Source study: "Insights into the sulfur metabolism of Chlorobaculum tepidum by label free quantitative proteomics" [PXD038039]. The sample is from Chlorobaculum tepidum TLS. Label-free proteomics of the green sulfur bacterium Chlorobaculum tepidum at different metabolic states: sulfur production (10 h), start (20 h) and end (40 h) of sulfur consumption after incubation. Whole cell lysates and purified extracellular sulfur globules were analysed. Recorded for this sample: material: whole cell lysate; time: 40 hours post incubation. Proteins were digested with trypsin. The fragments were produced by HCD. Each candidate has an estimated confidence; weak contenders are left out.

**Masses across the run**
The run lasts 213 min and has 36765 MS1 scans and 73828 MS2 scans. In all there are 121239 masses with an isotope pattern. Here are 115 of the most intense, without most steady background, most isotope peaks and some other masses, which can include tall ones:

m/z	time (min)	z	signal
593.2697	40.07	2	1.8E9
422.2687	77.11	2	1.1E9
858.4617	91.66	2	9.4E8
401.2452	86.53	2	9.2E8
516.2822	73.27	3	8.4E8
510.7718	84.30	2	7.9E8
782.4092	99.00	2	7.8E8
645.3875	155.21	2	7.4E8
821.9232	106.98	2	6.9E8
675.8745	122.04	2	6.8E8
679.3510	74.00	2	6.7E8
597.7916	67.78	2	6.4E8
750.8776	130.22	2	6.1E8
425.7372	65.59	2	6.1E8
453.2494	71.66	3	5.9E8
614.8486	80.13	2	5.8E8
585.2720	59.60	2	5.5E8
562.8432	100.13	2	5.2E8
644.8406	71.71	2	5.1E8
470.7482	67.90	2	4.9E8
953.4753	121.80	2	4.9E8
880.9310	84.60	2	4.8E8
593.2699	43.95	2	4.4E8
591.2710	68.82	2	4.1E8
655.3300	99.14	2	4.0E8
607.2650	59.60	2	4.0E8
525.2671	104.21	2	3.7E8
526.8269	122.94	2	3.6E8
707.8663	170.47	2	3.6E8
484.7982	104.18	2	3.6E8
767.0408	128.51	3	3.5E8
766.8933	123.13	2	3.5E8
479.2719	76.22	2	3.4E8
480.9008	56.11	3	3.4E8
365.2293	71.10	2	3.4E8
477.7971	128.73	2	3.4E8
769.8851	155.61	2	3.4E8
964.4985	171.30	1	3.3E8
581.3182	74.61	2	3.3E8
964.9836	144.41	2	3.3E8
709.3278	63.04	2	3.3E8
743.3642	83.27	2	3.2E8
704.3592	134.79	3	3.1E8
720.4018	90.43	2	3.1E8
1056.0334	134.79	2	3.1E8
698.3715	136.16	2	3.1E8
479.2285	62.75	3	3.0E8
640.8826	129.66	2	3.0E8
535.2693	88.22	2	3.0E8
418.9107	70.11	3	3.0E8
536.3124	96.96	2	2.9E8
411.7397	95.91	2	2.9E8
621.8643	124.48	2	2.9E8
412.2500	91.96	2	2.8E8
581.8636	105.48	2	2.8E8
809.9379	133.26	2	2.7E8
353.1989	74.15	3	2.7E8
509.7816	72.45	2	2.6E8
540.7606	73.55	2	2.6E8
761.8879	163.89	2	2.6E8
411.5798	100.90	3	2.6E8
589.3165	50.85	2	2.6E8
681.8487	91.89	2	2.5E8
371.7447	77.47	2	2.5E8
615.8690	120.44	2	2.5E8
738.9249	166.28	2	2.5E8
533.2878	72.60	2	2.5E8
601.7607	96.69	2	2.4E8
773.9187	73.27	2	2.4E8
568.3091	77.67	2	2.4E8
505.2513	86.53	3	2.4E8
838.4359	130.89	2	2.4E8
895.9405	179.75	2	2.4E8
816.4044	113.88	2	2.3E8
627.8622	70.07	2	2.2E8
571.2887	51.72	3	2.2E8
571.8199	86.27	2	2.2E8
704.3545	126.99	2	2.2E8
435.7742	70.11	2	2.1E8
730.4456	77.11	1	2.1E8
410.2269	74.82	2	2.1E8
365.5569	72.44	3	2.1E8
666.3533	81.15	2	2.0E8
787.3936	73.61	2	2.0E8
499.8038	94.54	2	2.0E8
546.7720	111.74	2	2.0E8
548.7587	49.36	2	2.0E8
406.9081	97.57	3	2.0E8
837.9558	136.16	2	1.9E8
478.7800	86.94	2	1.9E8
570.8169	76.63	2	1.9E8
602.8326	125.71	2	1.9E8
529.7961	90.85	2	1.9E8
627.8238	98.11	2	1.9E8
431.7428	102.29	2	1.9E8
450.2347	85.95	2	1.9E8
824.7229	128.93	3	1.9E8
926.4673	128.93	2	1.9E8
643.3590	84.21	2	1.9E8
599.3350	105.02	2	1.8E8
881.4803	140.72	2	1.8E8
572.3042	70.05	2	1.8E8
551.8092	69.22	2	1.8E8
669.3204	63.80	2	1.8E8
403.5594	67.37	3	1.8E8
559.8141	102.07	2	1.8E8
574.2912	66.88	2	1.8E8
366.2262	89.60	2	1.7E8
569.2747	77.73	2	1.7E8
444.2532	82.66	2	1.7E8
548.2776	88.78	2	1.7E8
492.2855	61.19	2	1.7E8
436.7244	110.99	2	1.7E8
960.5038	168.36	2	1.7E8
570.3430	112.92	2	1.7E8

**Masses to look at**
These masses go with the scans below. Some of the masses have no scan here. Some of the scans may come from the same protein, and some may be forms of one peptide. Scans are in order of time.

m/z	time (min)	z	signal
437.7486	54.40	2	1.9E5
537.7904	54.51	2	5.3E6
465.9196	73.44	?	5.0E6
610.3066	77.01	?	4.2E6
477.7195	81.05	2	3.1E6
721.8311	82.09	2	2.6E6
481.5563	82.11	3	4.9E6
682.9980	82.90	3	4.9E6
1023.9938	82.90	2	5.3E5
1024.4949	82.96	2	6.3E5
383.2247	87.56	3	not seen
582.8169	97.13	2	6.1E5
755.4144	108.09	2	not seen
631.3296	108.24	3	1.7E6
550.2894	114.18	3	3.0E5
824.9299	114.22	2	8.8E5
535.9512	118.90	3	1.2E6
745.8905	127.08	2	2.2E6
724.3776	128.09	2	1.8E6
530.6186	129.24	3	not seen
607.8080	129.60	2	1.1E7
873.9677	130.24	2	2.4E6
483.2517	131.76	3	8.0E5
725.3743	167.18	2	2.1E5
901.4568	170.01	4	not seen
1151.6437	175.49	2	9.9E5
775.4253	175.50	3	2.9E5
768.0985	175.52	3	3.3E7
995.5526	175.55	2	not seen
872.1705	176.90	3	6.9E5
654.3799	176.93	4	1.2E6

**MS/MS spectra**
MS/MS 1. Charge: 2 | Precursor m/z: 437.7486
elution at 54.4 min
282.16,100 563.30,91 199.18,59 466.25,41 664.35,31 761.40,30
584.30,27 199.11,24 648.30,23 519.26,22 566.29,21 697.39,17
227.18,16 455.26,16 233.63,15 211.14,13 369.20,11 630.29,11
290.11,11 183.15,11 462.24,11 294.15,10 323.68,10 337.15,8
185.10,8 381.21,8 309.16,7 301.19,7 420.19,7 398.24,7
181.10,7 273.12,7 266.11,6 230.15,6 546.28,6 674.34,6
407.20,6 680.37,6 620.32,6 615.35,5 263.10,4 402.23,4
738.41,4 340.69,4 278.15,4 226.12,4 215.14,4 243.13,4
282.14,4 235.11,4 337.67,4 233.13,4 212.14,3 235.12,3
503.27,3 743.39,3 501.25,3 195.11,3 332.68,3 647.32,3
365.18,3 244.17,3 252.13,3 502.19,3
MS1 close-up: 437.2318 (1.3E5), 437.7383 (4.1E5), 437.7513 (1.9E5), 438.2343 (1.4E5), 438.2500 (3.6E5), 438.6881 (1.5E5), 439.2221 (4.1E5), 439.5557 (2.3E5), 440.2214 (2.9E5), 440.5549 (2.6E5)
Peptide: IPTPPHGR, 99%
From: NADH dehydrogenase I, 23 kDa subunit (ndhI, Q8KEB8)
Fragment assignments: y3 = 369.20; y4 = 466.25; y4^2 = 233.63; y5 = 563.30; y5^2 = 282.16; y6 = 664.35; y6^2 = 332.68; y7 = 761.40; y7^2 = 381.21; b2 = 211.14; y5-17 = 546.28; y6-17 = 647.32; y6-18^2 = 323.68; y7-18 = 743.39; a2 = 183.15; int. PT-18 = 181.10; int. PP = 195.11; int. PT = 199.11; int. PH = 235.12

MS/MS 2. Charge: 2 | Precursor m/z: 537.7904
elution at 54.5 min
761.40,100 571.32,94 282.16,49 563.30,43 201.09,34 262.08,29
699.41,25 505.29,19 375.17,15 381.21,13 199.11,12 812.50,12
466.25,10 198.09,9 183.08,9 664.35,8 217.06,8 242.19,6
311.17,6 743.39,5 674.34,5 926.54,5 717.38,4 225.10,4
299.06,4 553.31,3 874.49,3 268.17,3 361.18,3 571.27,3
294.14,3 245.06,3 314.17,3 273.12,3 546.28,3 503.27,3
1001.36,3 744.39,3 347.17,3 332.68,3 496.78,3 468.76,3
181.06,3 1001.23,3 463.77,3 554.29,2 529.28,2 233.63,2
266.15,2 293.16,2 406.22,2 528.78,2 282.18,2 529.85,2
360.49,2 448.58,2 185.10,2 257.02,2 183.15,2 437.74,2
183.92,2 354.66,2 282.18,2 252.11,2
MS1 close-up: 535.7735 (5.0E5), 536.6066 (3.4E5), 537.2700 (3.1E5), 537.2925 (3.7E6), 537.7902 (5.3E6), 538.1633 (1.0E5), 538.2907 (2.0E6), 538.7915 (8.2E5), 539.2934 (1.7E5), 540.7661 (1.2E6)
Relative to scan 1, this peptide measures about 200.08 Da heavier. The peaks in common include scan 1's y4, y5, y5^2, y6, y6^2, y7 and y7^2.
Peptide: EAIPTPPHGR, 99%
From: NADH dehydrogenase I, 23 kDa subunit (ndhI, Q8KEB8)
Fragment assignments: y4 = 466.25; y5 = 563.30; y5^2 = 282.16; y6 = 664.35; y6^2 = 332.68; y7 = 761.40; y7^2 = 381.21; y8 = 874.49; y8^2 = 437.74; b2 = 201.09; b3 = 314.17; y5-17 = 546.28; y7-18 = 743.39; b2-18 = 183.08; parent-18^2 = 528.78; int. PT = 199.11; int. AIP = 282.18; parent-18^2+i = 529.28

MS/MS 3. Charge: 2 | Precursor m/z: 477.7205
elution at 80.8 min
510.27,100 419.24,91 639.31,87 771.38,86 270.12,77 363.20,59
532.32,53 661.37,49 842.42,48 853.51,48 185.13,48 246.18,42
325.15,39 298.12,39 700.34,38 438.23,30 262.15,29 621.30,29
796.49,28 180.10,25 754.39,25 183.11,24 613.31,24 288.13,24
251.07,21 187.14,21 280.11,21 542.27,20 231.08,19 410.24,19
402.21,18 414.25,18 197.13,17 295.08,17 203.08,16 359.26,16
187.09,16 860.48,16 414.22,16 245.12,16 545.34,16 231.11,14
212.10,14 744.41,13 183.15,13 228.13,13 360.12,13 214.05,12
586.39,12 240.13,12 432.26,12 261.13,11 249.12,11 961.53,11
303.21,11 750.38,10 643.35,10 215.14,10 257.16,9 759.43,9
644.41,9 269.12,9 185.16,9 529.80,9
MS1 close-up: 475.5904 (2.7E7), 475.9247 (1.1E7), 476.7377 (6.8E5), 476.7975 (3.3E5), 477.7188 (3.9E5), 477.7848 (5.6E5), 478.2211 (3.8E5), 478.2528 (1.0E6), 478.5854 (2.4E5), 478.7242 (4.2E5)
Peptide: EWEFTSR, 98%
From: Argininosuccinate synthase (argG, Q8KDE0)
Fragment assignments: y2 = 262.15; y3 = 363.20; y4 = 510.27; y5 = 639.31; y2-17 = 245.12; y5-18 = 621.30; b2-18 = 298.12; a2 = 288.13
Apparently also in the isolation window: LM(ox)NPTTDVLEKR (3+), giving b2 = 261.13; y2 = 303.21; y3 = 432.26; y4 = 545.34; y5 = 644.41; y7 = 860.48; y8 = 961.53

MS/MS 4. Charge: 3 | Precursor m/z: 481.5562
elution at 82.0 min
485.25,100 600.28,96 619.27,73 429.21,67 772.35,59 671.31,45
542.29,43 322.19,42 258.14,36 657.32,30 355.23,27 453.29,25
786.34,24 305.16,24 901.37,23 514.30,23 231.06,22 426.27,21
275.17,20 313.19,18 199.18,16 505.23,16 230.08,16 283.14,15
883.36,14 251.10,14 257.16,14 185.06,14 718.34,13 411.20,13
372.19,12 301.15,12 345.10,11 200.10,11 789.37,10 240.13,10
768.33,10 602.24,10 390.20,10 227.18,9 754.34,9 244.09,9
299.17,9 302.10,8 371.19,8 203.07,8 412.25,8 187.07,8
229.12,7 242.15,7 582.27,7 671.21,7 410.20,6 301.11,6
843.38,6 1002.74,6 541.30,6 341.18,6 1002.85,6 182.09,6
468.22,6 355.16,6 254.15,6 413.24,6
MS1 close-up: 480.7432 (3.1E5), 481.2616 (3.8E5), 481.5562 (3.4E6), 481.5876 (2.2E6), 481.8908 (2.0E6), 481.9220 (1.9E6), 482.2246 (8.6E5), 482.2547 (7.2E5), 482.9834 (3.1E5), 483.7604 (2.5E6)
Peptide: KGDAGIDDADYFR, 99%
From: NADH dehydrogenase I, 23 kDa subunit (ndhI, Q8KEB8)
Fragment assignments: y2 = 322.19; y3 = 485.25; y4 = 600.28; y5 = 671.31; y6 = 786.34; y7 = 901.37; b3 = 301.15; b4 = 372.19; b5 = 429.21; b6 = 542.29; b7 = 657.32; b8 = 772.35; b9 = 843.38; y2-17 = 305.16; y3-17 = 468.22; y4-18 = 582.27; y6-18 = 768.33; y7-18 = 883.36; b3-18 = 283.14; b4-17 = 355.16; b5-18 = 411.20; b8-18 = 754.34; a6 = 514.30; int. DA = 187.07; int. DD-28 = 203.07; int. ID = 229.12; int. DD = 231.06; int. AGI = 242.15; int. GDA = 244.09; int. GDAG = 301.11; int. DDA = 302.10

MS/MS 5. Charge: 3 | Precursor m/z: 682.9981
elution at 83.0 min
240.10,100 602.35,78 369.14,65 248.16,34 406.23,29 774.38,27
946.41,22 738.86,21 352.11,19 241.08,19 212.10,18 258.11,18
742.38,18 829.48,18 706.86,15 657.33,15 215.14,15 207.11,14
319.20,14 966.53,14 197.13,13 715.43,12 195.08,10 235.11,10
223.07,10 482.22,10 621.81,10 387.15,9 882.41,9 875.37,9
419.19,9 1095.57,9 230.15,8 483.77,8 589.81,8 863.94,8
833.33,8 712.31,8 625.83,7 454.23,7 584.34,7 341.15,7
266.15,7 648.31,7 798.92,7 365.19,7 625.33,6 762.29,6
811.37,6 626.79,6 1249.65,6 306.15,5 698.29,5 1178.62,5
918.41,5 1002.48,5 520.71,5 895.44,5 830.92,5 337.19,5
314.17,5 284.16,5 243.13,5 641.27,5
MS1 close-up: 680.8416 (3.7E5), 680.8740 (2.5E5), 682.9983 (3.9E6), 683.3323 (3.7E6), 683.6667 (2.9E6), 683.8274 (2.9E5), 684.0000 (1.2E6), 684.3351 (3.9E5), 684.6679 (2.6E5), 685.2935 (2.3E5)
Peptide: EQEIAYAM(ox)EHNIPVSATK, 99%
From: Argininosuccinate synthase (argG, Q8KDE0)
Fragment assignments: y2 = 248.16; y3 = 319.20; y4 = 406.23; y6 = 602.35; y7 = 715.43; y8 = 829.48; y9 = 966.53; y9^2 = 483.77; y10 = 1095.57; y11^2 = 621.81; y12^2 = 657.33; y13^2 = 738.86; y14^2 = 774.38; y15^2 = 830.92; y16^2 = 895.44; b2 = 258.11; b3 = 387.15; y2-18 = 230.15; y6-18 = 584.34; y11-64 = 1178.62; y11-64^2 = 589.81; y12-64 = 1249.65; y12-64^2 = 625.33; y13-64^2 = 706.86; y14-64^2 = 742.38; y15-64^2 = 798.92; b2-18 = 240.10; b2-17 = 241.08; b3-18 = 369.14; b4-18 = 482.22; int. PV = 197.13; int. AY-28 = 207.11; int. EI-28 = 215.14; int. AY = 235.11; int. EI = 243.13; int. PVS-18 = 266.15; int. PVS = 284.16; int. AYA = 306.15; int. EIA = 314.17; int. HNI = 365.19; y12-64^2+i = 625.83

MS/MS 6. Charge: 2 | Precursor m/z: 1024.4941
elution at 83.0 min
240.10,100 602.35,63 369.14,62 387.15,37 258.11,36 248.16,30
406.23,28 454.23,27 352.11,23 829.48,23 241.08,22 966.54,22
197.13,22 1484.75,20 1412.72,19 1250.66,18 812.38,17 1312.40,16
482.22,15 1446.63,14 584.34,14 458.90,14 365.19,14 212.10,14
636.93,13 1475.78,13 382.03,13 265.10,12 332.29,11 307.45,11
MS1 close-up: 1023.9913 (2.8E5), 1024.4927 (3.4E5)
Peptide: EQEIAYAM(ox)EHNIPVSATK as its M+1 isotope, 90%
From: Argininosuccinate synthase (argG, Q8KDE0)
Fragment assignments: y2 = 248.16; y4 = 406.23; y6 = 602.35; y8 = 829.48; y9 = 966.54; b2 = 258.11; b3 = 387.15; y6-18 = 584.34; y13-64 = 1412.72; b2-18 = 240.10; b2-17 = 241.08; b3-18 = 369.14; b4-18 = 482.22; b14-18^2 = 812.38; int. PV = 197.13; int. HNI = 365.19

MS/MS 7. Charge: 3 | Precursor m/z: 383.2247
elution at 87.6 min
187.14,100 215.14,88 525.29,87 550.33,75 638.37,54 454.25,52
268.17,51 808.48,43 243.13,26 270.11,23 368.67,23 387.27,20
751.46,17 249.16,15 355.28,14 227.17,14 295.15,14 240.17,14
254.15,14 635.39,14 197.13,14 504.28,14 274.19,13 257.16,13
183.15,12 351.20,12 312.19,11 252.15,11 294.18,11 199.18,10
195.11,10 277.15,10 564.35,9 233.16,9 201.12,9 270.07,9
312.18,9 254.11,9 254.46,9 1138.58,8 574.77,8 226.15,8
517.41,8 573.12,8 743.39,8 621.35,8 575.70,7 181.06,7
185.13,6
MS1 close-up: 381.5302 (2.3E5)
Peptide: IEPGLLAAAHR, 99%
From: Mg-protoporphyrin IX chelatase (CT0421, Q8KFA6)
Fragment assignments: y2 = 312.18; y4 = 454.25; y5 = 525.29; y6 = 638.37; y7 = 751.46; y8 = 808.48; b2 = 243.13; y2-17 = 295.15; y6-17 = 621.35; a2 = 215.14; a3 = 312.19; int. PGL = 268.17

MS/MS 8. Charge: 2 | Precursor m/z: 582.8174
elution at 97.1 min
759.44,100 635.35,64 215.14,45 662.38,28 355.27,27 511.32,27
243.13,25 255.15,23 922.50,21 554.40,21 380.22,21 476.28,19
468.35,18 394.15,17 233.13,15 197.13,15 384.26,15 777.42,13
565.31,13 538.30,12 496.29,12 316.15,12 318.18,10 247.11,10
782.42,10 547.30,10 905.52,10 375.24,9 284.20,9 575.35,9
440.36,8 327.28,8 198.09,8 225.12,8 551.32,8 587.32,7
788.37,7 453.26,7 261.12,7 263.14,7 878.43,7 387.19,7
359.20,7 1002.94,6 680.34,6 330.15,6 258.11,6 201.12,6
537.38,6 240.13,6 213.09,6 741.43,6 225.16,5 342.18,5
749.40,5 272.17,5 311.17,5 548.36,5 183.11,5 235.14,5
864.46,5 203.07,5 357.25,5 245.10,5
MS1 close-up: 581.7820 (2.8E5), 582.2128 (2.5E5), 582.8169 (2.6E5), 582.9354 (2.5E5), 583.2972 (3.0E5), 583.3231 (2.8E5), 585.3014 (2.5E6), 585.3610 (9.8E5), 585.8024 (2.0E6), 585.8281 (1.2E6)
Peptide: ELYPSVTISR, 99%
From: Mg-protoporphyrin IX chelatase (CT0421, Q8KFA6)
Fragment assignments: y3 = 375.24; y4 = 476.28; y5 = 575.35; y6 = 662.38; y7 = 759.44; y7^2 = 380.22; y8 = 922.50; b2 = 243.13; y7-18 = 741.43; b2-18 = 225.12; a2 = 215.14

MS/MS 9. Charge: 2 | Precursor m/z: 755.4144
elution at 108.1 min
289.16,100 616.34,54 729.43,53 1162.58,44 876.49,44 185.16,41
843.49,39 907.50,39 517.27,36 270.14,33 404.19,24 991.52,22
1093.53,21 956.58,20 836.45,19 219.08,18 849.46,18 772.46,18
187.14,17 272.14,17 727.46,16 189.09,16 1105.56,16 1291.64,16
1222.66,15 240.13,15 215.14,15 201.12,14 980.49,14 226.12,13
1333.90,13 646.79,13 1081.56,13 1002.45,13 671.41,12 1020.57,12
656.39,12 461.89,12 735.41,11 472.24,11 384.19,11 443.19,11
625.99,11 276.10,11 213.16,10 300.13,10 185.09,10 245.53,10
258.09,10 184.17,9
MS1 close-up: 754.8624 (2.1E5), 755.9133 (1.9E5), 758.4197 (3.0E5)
Peptide: TSVTTIATGM(ox)GITLK, 90%
From: NADH dehydrogenase I, 23 kDa subunit (ndhI, Q8KEB8)
Fragment assignments: y7 = 735.41; y8 = 836.45; y9 = 907.50; y10 = 1020.57; y12 = 1222.66; b2 = 189.09; y7-64 = 671.41; y8-64 = 772.46; y9-64 = 843.49; y10-64 = 956.58; b3-18 = 270.14; b5-18 = 472.24
Apparently also in the isolation window: MSGAGNDFIVIDNR (2+), giving b2 = 219.08; b3 = 276.10; y2 = 289.16; y3 = 404.19; y4 = 517.27; y5 = 616.34; y6 = 729.43; y7 = 876.49; y8 = 991.52; y9 = 1105.56; y10 = 1162.58

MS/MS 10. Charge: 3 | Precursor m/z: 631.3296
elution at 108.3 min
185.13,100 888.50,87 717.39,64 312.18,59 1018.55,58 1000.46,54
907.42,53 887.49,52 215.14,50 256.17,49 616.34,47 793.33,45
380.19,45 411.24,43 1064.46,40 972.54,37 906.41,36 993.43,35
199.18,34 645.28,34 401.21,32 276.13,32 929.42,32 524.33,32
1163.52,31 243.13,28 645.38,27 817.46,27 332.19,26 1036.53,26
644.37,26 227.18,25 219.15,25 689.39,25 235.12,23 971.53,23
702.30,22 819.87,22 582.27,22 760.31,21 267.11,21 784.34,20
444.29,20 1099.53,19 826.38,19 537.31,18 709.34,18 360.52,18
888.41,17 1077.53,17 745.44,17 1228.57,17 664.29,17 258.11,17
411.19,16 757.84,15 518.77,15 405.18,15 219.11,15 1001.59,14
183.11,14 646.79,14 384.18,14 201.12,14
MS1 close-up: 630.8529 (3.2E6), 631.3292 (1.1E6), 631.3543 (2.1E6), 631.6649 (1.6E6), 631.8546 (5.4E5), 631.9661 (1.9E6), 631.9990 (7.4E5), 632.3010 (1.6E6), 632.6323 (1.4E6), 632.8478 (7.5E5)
Peptide: DKYEGAEIVAVTGNLGQK, 90%
From: Argininosuccinate synthase (argG, Q8KDE0)
Fragment assignments: y3 = 332.19; y6 = 616.34; y7 = 717.39; y9 = 887.49; b6 = 664.29; b7 = 793.33; b8 = 906.41; b8-18 = 888.41
Apparently also in the isolation window: ALAAFQEVAGYQHDM(ox)AR (3+), giving b2 = 185.13; b3 = 256.17; y5 = 645.28; y8 = 993.43; y9 = 1064.46; y10 = 1163.52

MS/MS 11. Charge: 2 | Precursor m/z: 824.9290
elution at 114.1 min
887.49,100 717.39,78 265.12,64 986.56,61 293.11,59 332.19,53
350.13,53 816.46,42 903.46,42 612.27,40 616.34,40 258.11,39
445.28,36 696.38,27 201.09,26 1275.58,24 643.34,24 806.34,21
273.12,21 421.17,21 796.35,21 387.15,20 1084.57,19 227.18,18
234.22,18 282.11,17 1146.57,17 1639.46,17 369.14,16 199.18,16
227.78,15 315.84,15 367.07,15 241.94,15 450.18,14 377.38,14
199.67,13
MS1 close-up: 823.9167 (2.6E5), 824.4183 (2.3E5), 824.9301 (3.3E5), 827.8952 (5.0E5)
Relative to scan 10, this peptide measures about 243.12 Da lighter. The peaks in common include that scan's y3, y6, y7 and y9. Shifted by that mass: that scan's b6 to 421.17 (b4 here).
Peptide: YEGAEIVAVTGNLGQK, 99%
From: Argininosuccinate synthase (argG, Q8KDE0)
Fragment assignments: y3 = 332.19; y4 = 445.28; y6 = 616.34; y7 = 717.39; y8 = 816.46; y9 = 887.49; y10 = 986.56; b2 = 293.11; b3 = 350.13; b4 = 421.17; a2 = 265.12; int. AE = 201.09; int. EGA = 258.11; int. TGN = 273.12; int. EGAE = 387.15

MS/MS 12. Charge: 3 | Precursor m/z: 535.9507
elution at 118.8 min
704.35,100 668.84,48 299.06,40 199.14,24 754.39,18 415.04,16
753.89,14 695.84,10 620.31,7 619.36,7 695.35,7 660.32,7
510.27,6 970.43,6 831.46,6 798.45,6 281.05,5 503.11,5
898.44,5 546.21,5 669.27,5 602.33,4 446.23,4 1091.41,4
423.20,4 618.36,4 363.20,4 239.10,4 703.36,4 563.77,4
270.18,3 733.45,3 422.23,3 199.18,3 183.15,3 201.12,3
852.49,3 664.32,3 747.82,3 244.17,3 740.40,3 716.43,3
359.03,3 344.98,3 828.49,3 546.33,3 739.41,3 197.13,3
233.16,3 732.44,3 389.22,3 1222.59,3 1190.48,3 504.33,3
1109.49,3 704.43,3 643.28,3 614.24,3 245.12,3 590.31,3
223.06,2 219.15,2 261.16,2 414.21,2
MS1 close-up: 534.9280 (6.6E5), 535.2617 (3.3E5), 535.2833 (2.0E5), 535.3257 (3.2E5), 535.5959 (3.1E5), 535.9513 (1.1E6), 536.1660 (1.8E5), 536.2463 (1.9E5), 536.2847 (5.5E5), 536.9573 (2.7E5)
Peptide: VVAPLREW(ox)EFTSR, 70%
From: Argininosuccinate synthase (argG, Q8KDE0), if the peptide is right
Fragment assignments: y3 = 363.20; y4 = 510.27; y7 = 970.43; y8^2 = 563.77; y9^2 = 620.31; y10^2 = 668.84; y10^3 = 446.23; y11^2 = 704.35; y12^2 = 753.89; b2 = 199.14; b3 = 270.18; y2-17 = 245.12; y8-17 = 1109.49; y9-17 = 1222.59; y10-17^2 = 660.32; y11-18^2 = 695.35; y11-17^2 = 695.84; y12^2+i = 754.39

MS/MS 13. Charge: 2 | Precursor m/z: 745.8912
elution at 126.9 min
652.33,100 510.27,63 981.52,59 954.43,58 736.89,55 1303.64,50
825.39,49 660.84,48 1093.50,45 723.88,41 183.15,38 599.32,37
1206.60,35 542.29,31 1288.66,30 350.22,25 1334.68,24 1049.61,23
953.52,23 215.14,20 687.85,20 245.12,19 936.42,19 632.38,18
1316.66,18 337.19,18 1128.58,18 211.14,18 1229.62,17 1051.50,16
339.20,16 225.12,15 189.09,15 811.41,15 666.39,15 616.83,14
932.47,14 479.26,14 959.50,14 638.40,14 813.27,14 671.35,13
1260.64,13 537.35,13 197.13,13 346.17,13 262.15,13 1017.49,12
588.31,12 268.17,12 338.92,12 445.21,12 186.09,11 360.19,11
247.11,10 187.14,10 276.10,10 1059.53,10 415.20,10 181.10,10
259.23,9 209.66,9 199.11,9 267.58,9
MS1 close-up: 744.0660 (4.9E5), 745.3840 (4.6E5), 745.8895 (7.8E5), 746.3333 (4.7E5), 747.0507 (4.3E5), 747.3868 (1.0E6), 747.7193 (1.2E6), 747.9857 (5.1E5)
Peptide: VAPLREWEFTSR, 99%
From: Argininosuccinate synthase (argG, Q8KDE0)
Fragment assignments: y2 = 262.15; y4 = 510.27; y6 = 825.39; y7 = 954.43; y10^2 = 660.84; b3 = 268.17; b5 = 537.35; b6 = 666.39; b8 = 981.52; b9 = 1128.58; b10 = 1229.62; b11 = 1316.66; y2-17 = 245.12; y3-17 = 346.17; y7-18 = 936.42; y8-17 = 1093.50; y9-17 = 1206.60; y10-17 = 1303.64; y10-17^2 = 652.33; y11-17^2 = 687.85; a6 = 638.40; a8 = 953.52; a11 = 1288.66; parent-18^2 = 736.89; int. PL-28 = 183.15; int. TS = 189.09; int. PL = 211.14; int. PLREWE = 811.41

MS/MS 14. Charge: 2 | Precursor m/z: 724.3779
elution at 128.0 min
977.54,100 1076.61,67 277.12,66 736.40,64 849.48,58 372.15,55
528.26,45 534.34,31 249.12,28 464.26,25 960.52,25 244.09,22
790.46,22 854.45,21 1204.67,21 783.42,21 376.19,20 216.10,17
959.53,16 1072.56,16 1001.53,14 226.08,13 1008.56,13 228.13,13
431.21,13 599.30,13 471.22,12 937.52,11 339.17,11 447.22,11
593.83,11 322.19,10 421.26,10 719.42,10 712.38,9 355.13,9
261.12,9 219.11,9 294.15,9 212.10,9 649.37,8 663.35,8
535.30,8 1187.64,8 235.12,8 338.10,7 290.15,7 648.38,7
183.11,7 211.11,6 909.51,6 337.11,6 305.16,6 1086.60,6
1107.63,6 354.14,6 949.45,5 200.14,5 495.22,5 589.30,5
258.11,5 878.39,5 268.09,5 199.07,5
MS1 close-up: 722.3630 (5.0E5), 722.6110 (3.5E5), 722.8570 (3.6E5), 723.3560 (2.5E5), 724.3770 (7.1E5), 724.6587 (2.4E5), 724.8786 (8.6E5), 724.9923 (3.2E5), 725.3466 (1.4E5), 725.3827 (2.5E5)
Peptide: FEVAFAALAPHM(ox)K, 90%
From: Argininosuccinate synthase (argG, Q8KDE0)
Fragment assignments: y2 = 294.15; y3 = 431.21; y4 = 528.26; y5 = 599.30; y6 = 712.38; y7 = 783.42; y8 = 854.45; y9 = 1001.53; y10 = 1072.56; b2 = 277.12; b3 = 376.19; b4 = 447.22; y4-64 = 464.26; y5-64 = 535.30; y6-64 = 648.38; y7-64 = 719.42; y8-64 = 790.46; y9-64 = 937.52; y10-64 = 1008.56; y11-64 = 1107.63; a2 = 249.12; int. AFA = 290.15
Apparently also in the isolation window: NEQVQISDIVFR (2+), giving b2 = 244.09; y2 = 322.19; b3 = 372.15; y3 = 421.26; b4 = 471.22; y4 = 534.34; y5 = 649.37; y6 = 736.40; y7 = 849.48; y8 = 977.54; y9 = 1076.61; y10 = 1204.67

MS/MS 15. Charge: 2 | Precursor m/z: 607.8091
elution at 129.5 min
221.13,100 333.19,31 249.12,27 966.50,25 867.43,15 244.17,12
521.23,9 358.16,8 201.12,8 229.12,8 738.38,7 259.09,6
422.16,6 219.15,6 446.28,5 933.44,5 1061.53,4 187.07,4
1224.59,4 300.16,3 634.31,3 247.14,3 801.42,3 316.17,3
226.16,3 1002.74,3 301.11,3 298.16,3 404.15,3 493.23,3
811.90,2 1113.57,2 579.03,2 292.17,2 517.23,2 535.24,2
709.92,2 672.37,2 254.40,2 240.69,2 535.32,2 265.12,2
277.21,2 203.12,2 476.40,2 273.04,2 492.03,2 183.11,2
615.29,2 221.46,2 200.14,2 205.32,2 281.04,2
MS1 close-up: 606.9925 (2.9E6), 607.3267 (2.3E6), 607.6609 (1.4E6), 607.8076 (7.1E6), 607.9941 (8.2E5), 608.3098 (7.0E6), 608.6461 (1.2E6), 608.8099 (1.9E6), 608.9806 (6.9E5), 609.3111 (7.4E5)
Peptide: TFVEEYIWK, 99%
From: Argininosuccinate synthase (argG, Q8KDE0)
Fragment assignments: y2 = 333.19; y3 = 446.28; y5 = 738.38; y6 = 867.43; y7 = 966.50; y8 = 1113.57; b2 = 249.12; y2-17 = 316.17; a2 = 221.13; int. VE-28 = 201.12; int. FV-28 = 219.15; int. VE = 229.12; int. FV = 247.14; int. EE = 259.09; int. VEE = 358.16; int. EEY-18 = 404.15; int. EEY = 422.16; int. VEEY = 521.23; int. EEYI = 535.24

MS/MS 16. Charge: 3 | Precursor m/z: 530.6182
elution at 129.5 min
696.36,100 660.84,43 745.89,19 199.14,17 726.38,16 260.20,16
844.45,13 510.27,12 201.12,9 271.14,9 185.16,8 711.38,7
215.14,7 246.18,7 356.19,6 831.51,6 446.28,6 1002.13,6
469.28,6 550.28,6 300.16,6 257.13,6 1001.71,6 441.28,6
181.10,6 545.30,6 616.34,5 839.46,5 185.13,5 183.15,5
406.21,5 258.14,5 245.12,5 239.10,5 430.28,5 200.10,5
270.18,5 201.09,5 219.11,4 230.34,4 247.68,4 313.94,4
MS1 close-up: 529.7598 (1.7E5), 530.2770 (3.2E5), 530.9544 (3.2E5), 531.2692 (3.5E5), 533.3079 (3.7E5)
Peptide: VVAPLREWEFTSR, 90%
From: Argininosuccinate synthase (argG, Q8KDE0)
Fragment assignments: y4 = 510.27; y10^2 = 660.84; y11^2 = 696.36; y12^2 = 745.89; b2 = 199.14; b3 = 270.18; y2-17 = 245.12

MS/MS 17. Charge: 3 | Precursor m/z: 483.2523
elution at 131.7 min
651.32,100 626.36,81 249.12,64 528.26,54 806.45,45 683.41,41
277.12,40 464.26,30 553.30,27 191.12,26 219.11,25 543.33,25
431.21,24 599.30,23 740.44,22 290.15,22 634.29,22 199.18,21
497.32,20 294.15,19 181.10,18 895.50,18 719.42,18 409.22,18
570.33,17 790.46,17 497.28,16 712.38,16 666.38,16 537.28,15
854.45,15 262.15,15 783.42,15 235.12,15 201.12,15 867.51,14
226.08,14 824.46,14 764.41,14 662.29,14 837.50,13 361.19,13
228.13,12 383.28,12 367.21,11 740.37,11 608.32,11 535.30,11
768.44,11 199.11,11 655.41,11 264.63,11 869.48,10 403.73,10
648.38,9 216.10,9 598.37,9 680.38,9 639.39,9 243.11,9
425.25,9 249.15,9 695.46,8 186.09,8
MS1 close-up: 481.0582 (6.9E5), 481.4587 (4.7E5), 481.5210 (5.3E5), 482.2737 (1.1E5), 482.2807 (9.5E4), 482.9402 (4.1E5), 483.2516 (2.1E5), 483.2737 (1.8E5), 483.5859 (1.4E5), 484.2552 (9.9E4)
The same neutral mass as scan 14, in a different charge state, but 4 min later. The peaks in common include that scan's b2, y2, y3, y4, y5, y6, y7 and y8.
Peptide: FEVAFAALAPHM(ox)K, 99%
From: Argininosuccinate synthase (argG, Q8KDE0)
Fragment assignments: y2 = 294.15; y3 = 431.21; y4 = 528.26; y4^2 = 264.63; y5 = 599.30; y6 = 712.38; y7 = 783.42; y8 = 854.45; b2 = 277.12; b12^2 = 651.32; y3-64 = 367.21; y4-64 = 464.26; y5-64 = 535.30; y6-64 = 648.38; y7-64 = 719.42; y8-64 = 790.46; a2 = 249.12; int. AFA = 290.15; int. AFAA = 361.19

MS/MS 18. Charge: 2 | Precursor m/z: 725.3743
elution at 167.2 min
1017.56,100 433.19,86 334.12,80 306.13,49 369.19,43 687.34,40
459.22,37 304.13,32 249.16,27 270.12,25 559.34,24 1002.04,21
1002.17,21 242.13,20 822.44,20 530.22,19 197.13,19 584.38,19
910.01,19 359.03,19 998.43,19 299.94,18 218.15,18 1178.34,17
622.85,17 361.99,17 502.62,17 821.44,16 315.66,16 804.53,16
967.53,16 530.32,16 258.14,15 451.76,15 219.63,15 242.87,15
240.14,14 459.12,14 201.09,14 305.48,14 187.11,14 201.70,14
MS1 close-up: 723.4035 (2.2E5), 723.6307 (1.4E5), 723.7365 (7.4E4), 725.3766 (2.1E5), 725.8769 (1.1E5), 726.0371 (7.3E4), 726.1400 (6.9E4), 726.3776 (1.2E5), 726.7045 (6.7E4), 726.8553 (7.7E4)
Peptide: M(ox)WVPVFDIDLAK, 90%
From: NADH dehydrogenase I, 23 kDa subunit (ndhI, Q8KEB8)
Fragment assignments: y2 = 218.15; y5 = 559.34; y7 = 821.44; y9 = 1017.56; b2 = 334.12; b3 = 433.19; y8-18^2 = 451.76; b2-64 = 270.12; b3-64 = 369.19; a2 = 306.13; int. PVFD = 459.22; int. PVFDID = 687.34

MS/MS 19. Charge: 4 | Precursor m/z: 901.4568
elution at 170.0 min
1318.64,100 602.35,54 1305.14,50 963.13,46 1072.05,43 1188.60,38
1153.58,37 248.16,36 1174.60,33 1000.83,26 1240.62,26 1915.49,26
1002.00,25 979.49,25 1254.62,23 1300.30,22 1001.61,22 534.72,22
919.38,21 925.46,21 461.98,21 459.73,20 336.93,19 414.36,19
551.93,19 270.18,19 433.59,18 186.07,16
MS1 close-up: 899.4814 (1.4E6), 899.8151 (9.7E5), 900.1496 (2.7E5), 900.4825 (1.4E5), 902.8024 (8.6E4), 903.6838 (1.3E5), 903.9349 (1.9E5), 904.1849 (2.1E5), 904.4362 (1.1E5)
Peptide: VVAPLREWEFTSREQEIAYAMEHNIPVSATK as its M+1 isotope, 50% / VVAPLREWEFTSREQEIAYAMEHN(deam)IPVSATK, 10%
From: Argininosuccinate synthase (argG, Q8KDE0), if the peptide is right
Fragment assignments for the leading candidate: y2 = 248.16; y6 = 602.35; b3 = 270.18; b16^2 = 979.49; b20^2 = 1188.60; b22^2 = 1318.64; b24^3 = 963.13; b25^3 = 1000.83

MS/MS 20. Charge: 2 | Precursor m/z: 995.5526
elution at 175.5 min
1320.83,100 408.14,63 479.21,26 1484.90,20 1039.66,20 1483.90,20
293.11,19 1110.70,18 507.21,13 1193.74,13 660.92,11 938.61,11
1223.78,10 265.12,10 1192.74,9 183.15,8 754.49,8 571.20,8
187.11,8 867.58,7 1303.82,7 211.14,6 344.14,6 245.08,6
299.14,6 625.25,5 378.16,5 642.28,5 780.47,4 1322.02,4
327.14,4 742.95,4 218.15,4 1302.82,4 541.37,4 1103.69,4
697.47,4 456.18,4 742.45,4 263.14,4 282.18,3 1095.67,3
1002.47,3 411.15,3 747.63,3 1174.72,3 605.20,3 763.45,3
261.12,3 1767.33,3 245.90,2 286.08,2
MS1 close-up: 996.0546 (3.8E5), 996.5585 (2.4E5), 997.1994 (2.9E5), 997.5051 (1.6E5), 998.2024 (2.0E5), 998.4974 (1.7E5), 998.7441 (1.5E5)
Peptide: YEDVYPLATALGRPLLAK, 99%
From: Argininosuccinate synthase (argG, Q8KDE0)
Fragment assignments: y2 = 218.15; y5 = 541.37; y6 = 697.47; y7 = 754.49; y8 = 867.58; y9 = 938.61; y10 = 1039.66; y11 = 1110.70; y12 = 1223.78; y13 = 1320.83; y13^2 = 660.92; y14 = 1483.90; y14^2 = 742.45; b2 = 293.11; b3 = 408.14; b4 = 507.21; y13-18 = 1302.82; y13-17 = 1303.82; a2 = 265.12; a4 = 479.21; int. PL-28 = 183.15; int. PL = 211.14; int. ED = 245.08; int. YP = 261.12; int. VY = 263.14; int. PLA = 282.18; int. EDV = 344.14; int. DVY = 378.16; y14^2+i = 742.95; y14+i = 1484.90

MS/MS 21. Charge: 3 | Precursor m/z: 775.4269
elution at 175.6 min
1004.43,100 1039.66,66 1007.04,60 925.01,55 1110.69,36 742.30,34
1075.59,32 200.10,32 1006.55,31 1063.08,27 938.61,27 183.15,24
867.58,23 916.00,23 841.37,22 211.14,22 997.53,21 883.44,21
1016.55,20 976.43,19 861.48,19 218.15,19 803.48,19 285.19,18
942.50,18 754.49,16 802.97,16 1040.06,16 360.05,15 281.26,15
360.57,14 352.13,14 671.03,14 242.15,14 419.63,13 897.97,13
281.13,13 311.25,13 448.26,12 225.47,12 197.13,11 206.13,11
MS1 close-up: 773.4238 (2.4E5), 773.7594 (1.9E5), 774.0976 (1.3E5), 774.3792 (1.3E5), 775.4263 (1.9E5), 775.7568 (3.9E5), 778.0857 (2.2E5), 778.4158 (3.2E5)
Compared with scan 20, this peptide measures about 334.17 Da heavier. Shared peaks include scan 20's y2, y7, y8, y9, y10 and y11. Moved by the same mass: that scan's b3 to 742.30 (b7 here), b4 to 841.37 (b8 here).
Peptide: AGALYEDVYPLATALGRPLLAK, carrying a sodium ion in place of a proton (+21.982 Da) at an undetermined site, 90%
From: Argininosuccinate synthase (argG, Q8KDE0)
Fragment assignments: y2 = 218.15; y7 = 754.49; y8 = 867.58; y9 = 938.61; y10 = 1039.66; y11 = 1110.69; y17^2 = 925.01; y18^2 = 1006.55; y19^2 = 1063.08; b3 = 200.10; b7 = 742.30; b8 = 841.37; b9 = 1004.43; b19^2 = 997.53; y17-18^2 = 916.00; b17-18^2 = 883.44; a9 = 976.43; int. PL-28 = 183.15; int. PL = 211.14; int. GAL = 242.15; y18^2+i = 1007.04

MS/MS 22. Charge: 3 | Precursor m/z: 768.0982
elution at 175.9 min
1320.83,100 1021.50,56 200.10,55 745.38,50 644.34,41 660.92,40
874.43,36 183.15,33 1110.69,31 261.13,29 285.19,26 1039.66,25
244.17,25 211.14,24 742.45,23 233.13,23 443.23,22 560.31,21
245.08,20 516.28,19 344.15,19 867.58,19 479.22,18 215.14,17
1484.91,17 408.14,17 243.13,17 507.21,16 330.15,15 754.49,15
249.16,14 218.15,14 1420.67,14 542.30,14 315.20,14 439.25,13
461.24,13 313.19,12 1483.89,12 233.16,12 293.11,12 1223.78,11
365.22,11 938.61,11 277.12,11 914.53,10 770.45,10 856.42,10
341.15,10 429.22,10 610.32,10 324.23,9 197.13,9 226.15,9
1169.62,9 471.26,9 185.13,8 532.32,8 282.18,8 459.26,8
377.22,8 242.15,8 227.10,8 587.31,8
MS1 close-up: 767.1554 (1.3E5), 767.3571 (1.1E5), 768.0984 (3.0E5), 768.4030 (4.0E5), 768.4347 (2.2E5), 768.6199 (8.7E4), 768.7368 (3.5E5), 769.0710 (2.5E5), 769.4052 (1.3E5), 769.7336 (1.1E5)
Compared with scan 21, the neutral mass is about 21.99 Da lighter. The peaks in common include scan 21's b3, y2, y7, y8, y9, y10 and y11.
Peptide: AGALYEDVYPLATALGRPLLAK, 99%
From: Argininosuccinate synthase (argG, Q8KDE0)
Fragment assignments: y2 = 218.15; y7 = 754.49; y8 = 867.58; y9 = 938.61; y10 = 1039.66; y11 = 1110.69; y12 = 1223.78; y13 = 1320.83; y13^2 = 660.92; y14 = 1483.89; y14^2 = 742.45; b3 = 200.10; b4 = 313.19; a4 = 285.19; int. GAL = 242.15; int. PLA = 282.18; int. PLL = 324.23; int. EDV = 344.15; int. YED = 408.14; int. YEDV = 507.21; y14+i = 1484.91

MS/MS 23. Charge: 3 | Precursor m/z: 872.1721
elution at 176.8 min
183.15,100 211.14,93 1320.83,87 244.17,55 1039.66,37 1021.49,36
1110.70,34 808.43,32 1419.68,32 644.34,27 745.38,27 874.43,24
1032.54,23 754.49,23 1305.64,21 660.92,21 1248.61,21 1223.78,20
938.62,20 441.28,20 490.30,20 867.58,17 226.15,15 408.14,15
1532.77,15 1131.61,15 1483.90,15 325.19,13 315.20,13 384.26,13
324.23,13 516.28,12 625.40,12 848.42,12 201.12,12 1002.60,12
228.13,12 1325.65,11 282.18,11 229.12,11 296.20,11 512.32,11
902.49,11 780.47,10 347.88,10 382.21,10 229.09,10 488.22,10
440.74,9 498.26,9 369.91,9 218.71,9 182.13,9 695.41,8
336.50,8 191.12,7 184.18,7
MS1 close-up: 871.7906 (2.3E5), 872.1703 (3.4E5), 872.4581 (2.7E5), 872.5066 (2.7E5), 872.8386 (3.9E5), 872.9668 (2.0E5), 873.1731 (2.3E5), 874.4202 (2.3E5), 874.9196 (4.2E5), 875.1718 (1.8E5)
Against scan 22, this peptide measures about 312.22 Da heavier. Recurring here: that scan's y8, y9, y10, y11, y12, y13, y13^2 and y14. Shifted by that mass: scan 22's b3 to 512.32 (b6 here), b4 to 625.40 (b7 here).
Peptide: ALKAGALYEDVYPLATALGRPLLAK, 99%
From: Argininosuccinate synthase (argG, Q8KDE0)
Fragment assignments: y7 = 754.49; y8 = 867.58; y9 = 938.62; y10 = 1039.66; y11 = 1110.70; y12 = 1223.78; y13 = 1320.83; y13^2 = 660.92; y14 = 1483.90; b4 = 384.26; b5 = 441.28; b6 = 512.32; b7 = 625.40; b10 = 1032.54; b11 = 1131.61; y2-17 = 201.12; b3-17 = 296.20; int. PLA = 282.18; int. PLL = 324.23; int. YED = 408.14

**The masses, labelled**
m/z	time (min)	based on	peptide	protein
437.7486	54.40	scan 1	IPTPPHGR	ndhI
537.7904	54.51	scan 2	EAIPTPPHGR	ndhI
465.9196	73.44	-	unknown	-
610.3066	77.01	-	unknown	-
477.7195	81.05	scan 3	EWEFTSR	argG
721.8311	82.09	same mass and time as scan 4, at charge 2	KGDAGIDDADYFR	ndhI
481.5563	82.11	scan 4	KGDAGIDDADYFR	ndhI
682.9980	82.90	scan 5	EQEIAYAM(ox)EHNIPVSATK	argG
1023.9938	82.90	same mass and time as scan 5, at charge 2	EQEIAYAM(ox)EHNIPVSATK	argG
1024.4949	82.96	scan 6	EQEIAYAM(ox)EHNIPVSATK as its M+1 isotope	argG
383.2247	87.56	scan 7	IEPGLLAAAHR	Mg-protoporphyrin IX chelatase (Q8KFA6)
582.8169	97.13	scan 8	ELYPSVTISR	Mg-protoporphyrin IX chelatase (Q8KFA6)
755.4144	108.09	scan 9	TSVTTIATGM(ox)GITLK	ndhI
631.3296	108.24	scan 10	DKYEGAEIVAVTGNLGQK	argG
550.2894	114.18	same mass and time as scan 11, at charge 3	YEGAEIVAVTGNLGQK	argG
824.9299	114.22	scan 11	YEGAEIVAVTGNLGQK	argG
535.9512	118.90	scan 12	VVAPLREW(ox)EFTSR (uncertain)	argG, if the peptide is right
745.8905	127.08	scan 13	VAPLREWEFTSR	argG
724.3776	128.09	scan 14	FEVAFAALAPHM(ox)K	argG
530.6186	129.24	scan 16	VVAPLREWEFTSR	argG
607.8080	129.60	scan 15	TFVEEYIWK	argG
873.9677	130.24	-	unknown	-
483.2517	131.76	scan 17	FEVAFAALAPHM(ox)K	argG
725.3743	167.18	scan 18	M(ox)WVPVFDIDLAK	ndhI
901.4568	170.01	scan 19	VVAPLREWEFTSREQEIAYAMEHNIPVSATK as its M+1 isotope (uncertain)	argG, if the peptide is right
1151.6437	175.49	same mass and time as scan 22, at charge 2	AGALYEDVYPLATALGRPLLAK	argG
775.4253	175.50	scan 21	AGALYEDVYPLATALGRPLLAK with a sodium ion in place of a proton (+21.982 Da); the site is not settled	argG
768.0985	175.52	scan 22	AGALYEDVYPLATALGRPLLAK	argG
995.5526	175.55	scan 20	YEDVYPLATALGRPLLAK	argG
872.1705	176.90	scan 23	ALKAGALYEDVYPLATALGRPLLAK	argG
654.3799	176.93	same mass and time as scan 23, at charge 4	ALKAGALYEDVYPLATALGRPLLAK	argG

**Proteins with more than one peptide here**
- Scans 1, 2, 4, 9 and 18: 5 peptides of NADH dehydrogenase I, 23 kDa subunit (ndhI, Q8KEB8). These scans cover residues 10-24, 33-45, 58-67 and 118-129 of its 216 residues.
- Scans 3, 5, 6, 10, 11, 13, 14, 15, 16, 17, 20, 21, 22 and 23: 11 peptides of Argininosuccinate synthase (argG, Q8KDE0). These scans cover residues 25-42, 68-101 and 129-172 of its 401 residues. Scans 12 and 19 may belong here too.
- Scans 7 and 8: 2 peptides of Mg-protoporphyrin IX chelatase (CT0421, Q8KFA6). These scans cover residues 132-142 and 258-267 of its 347 residues.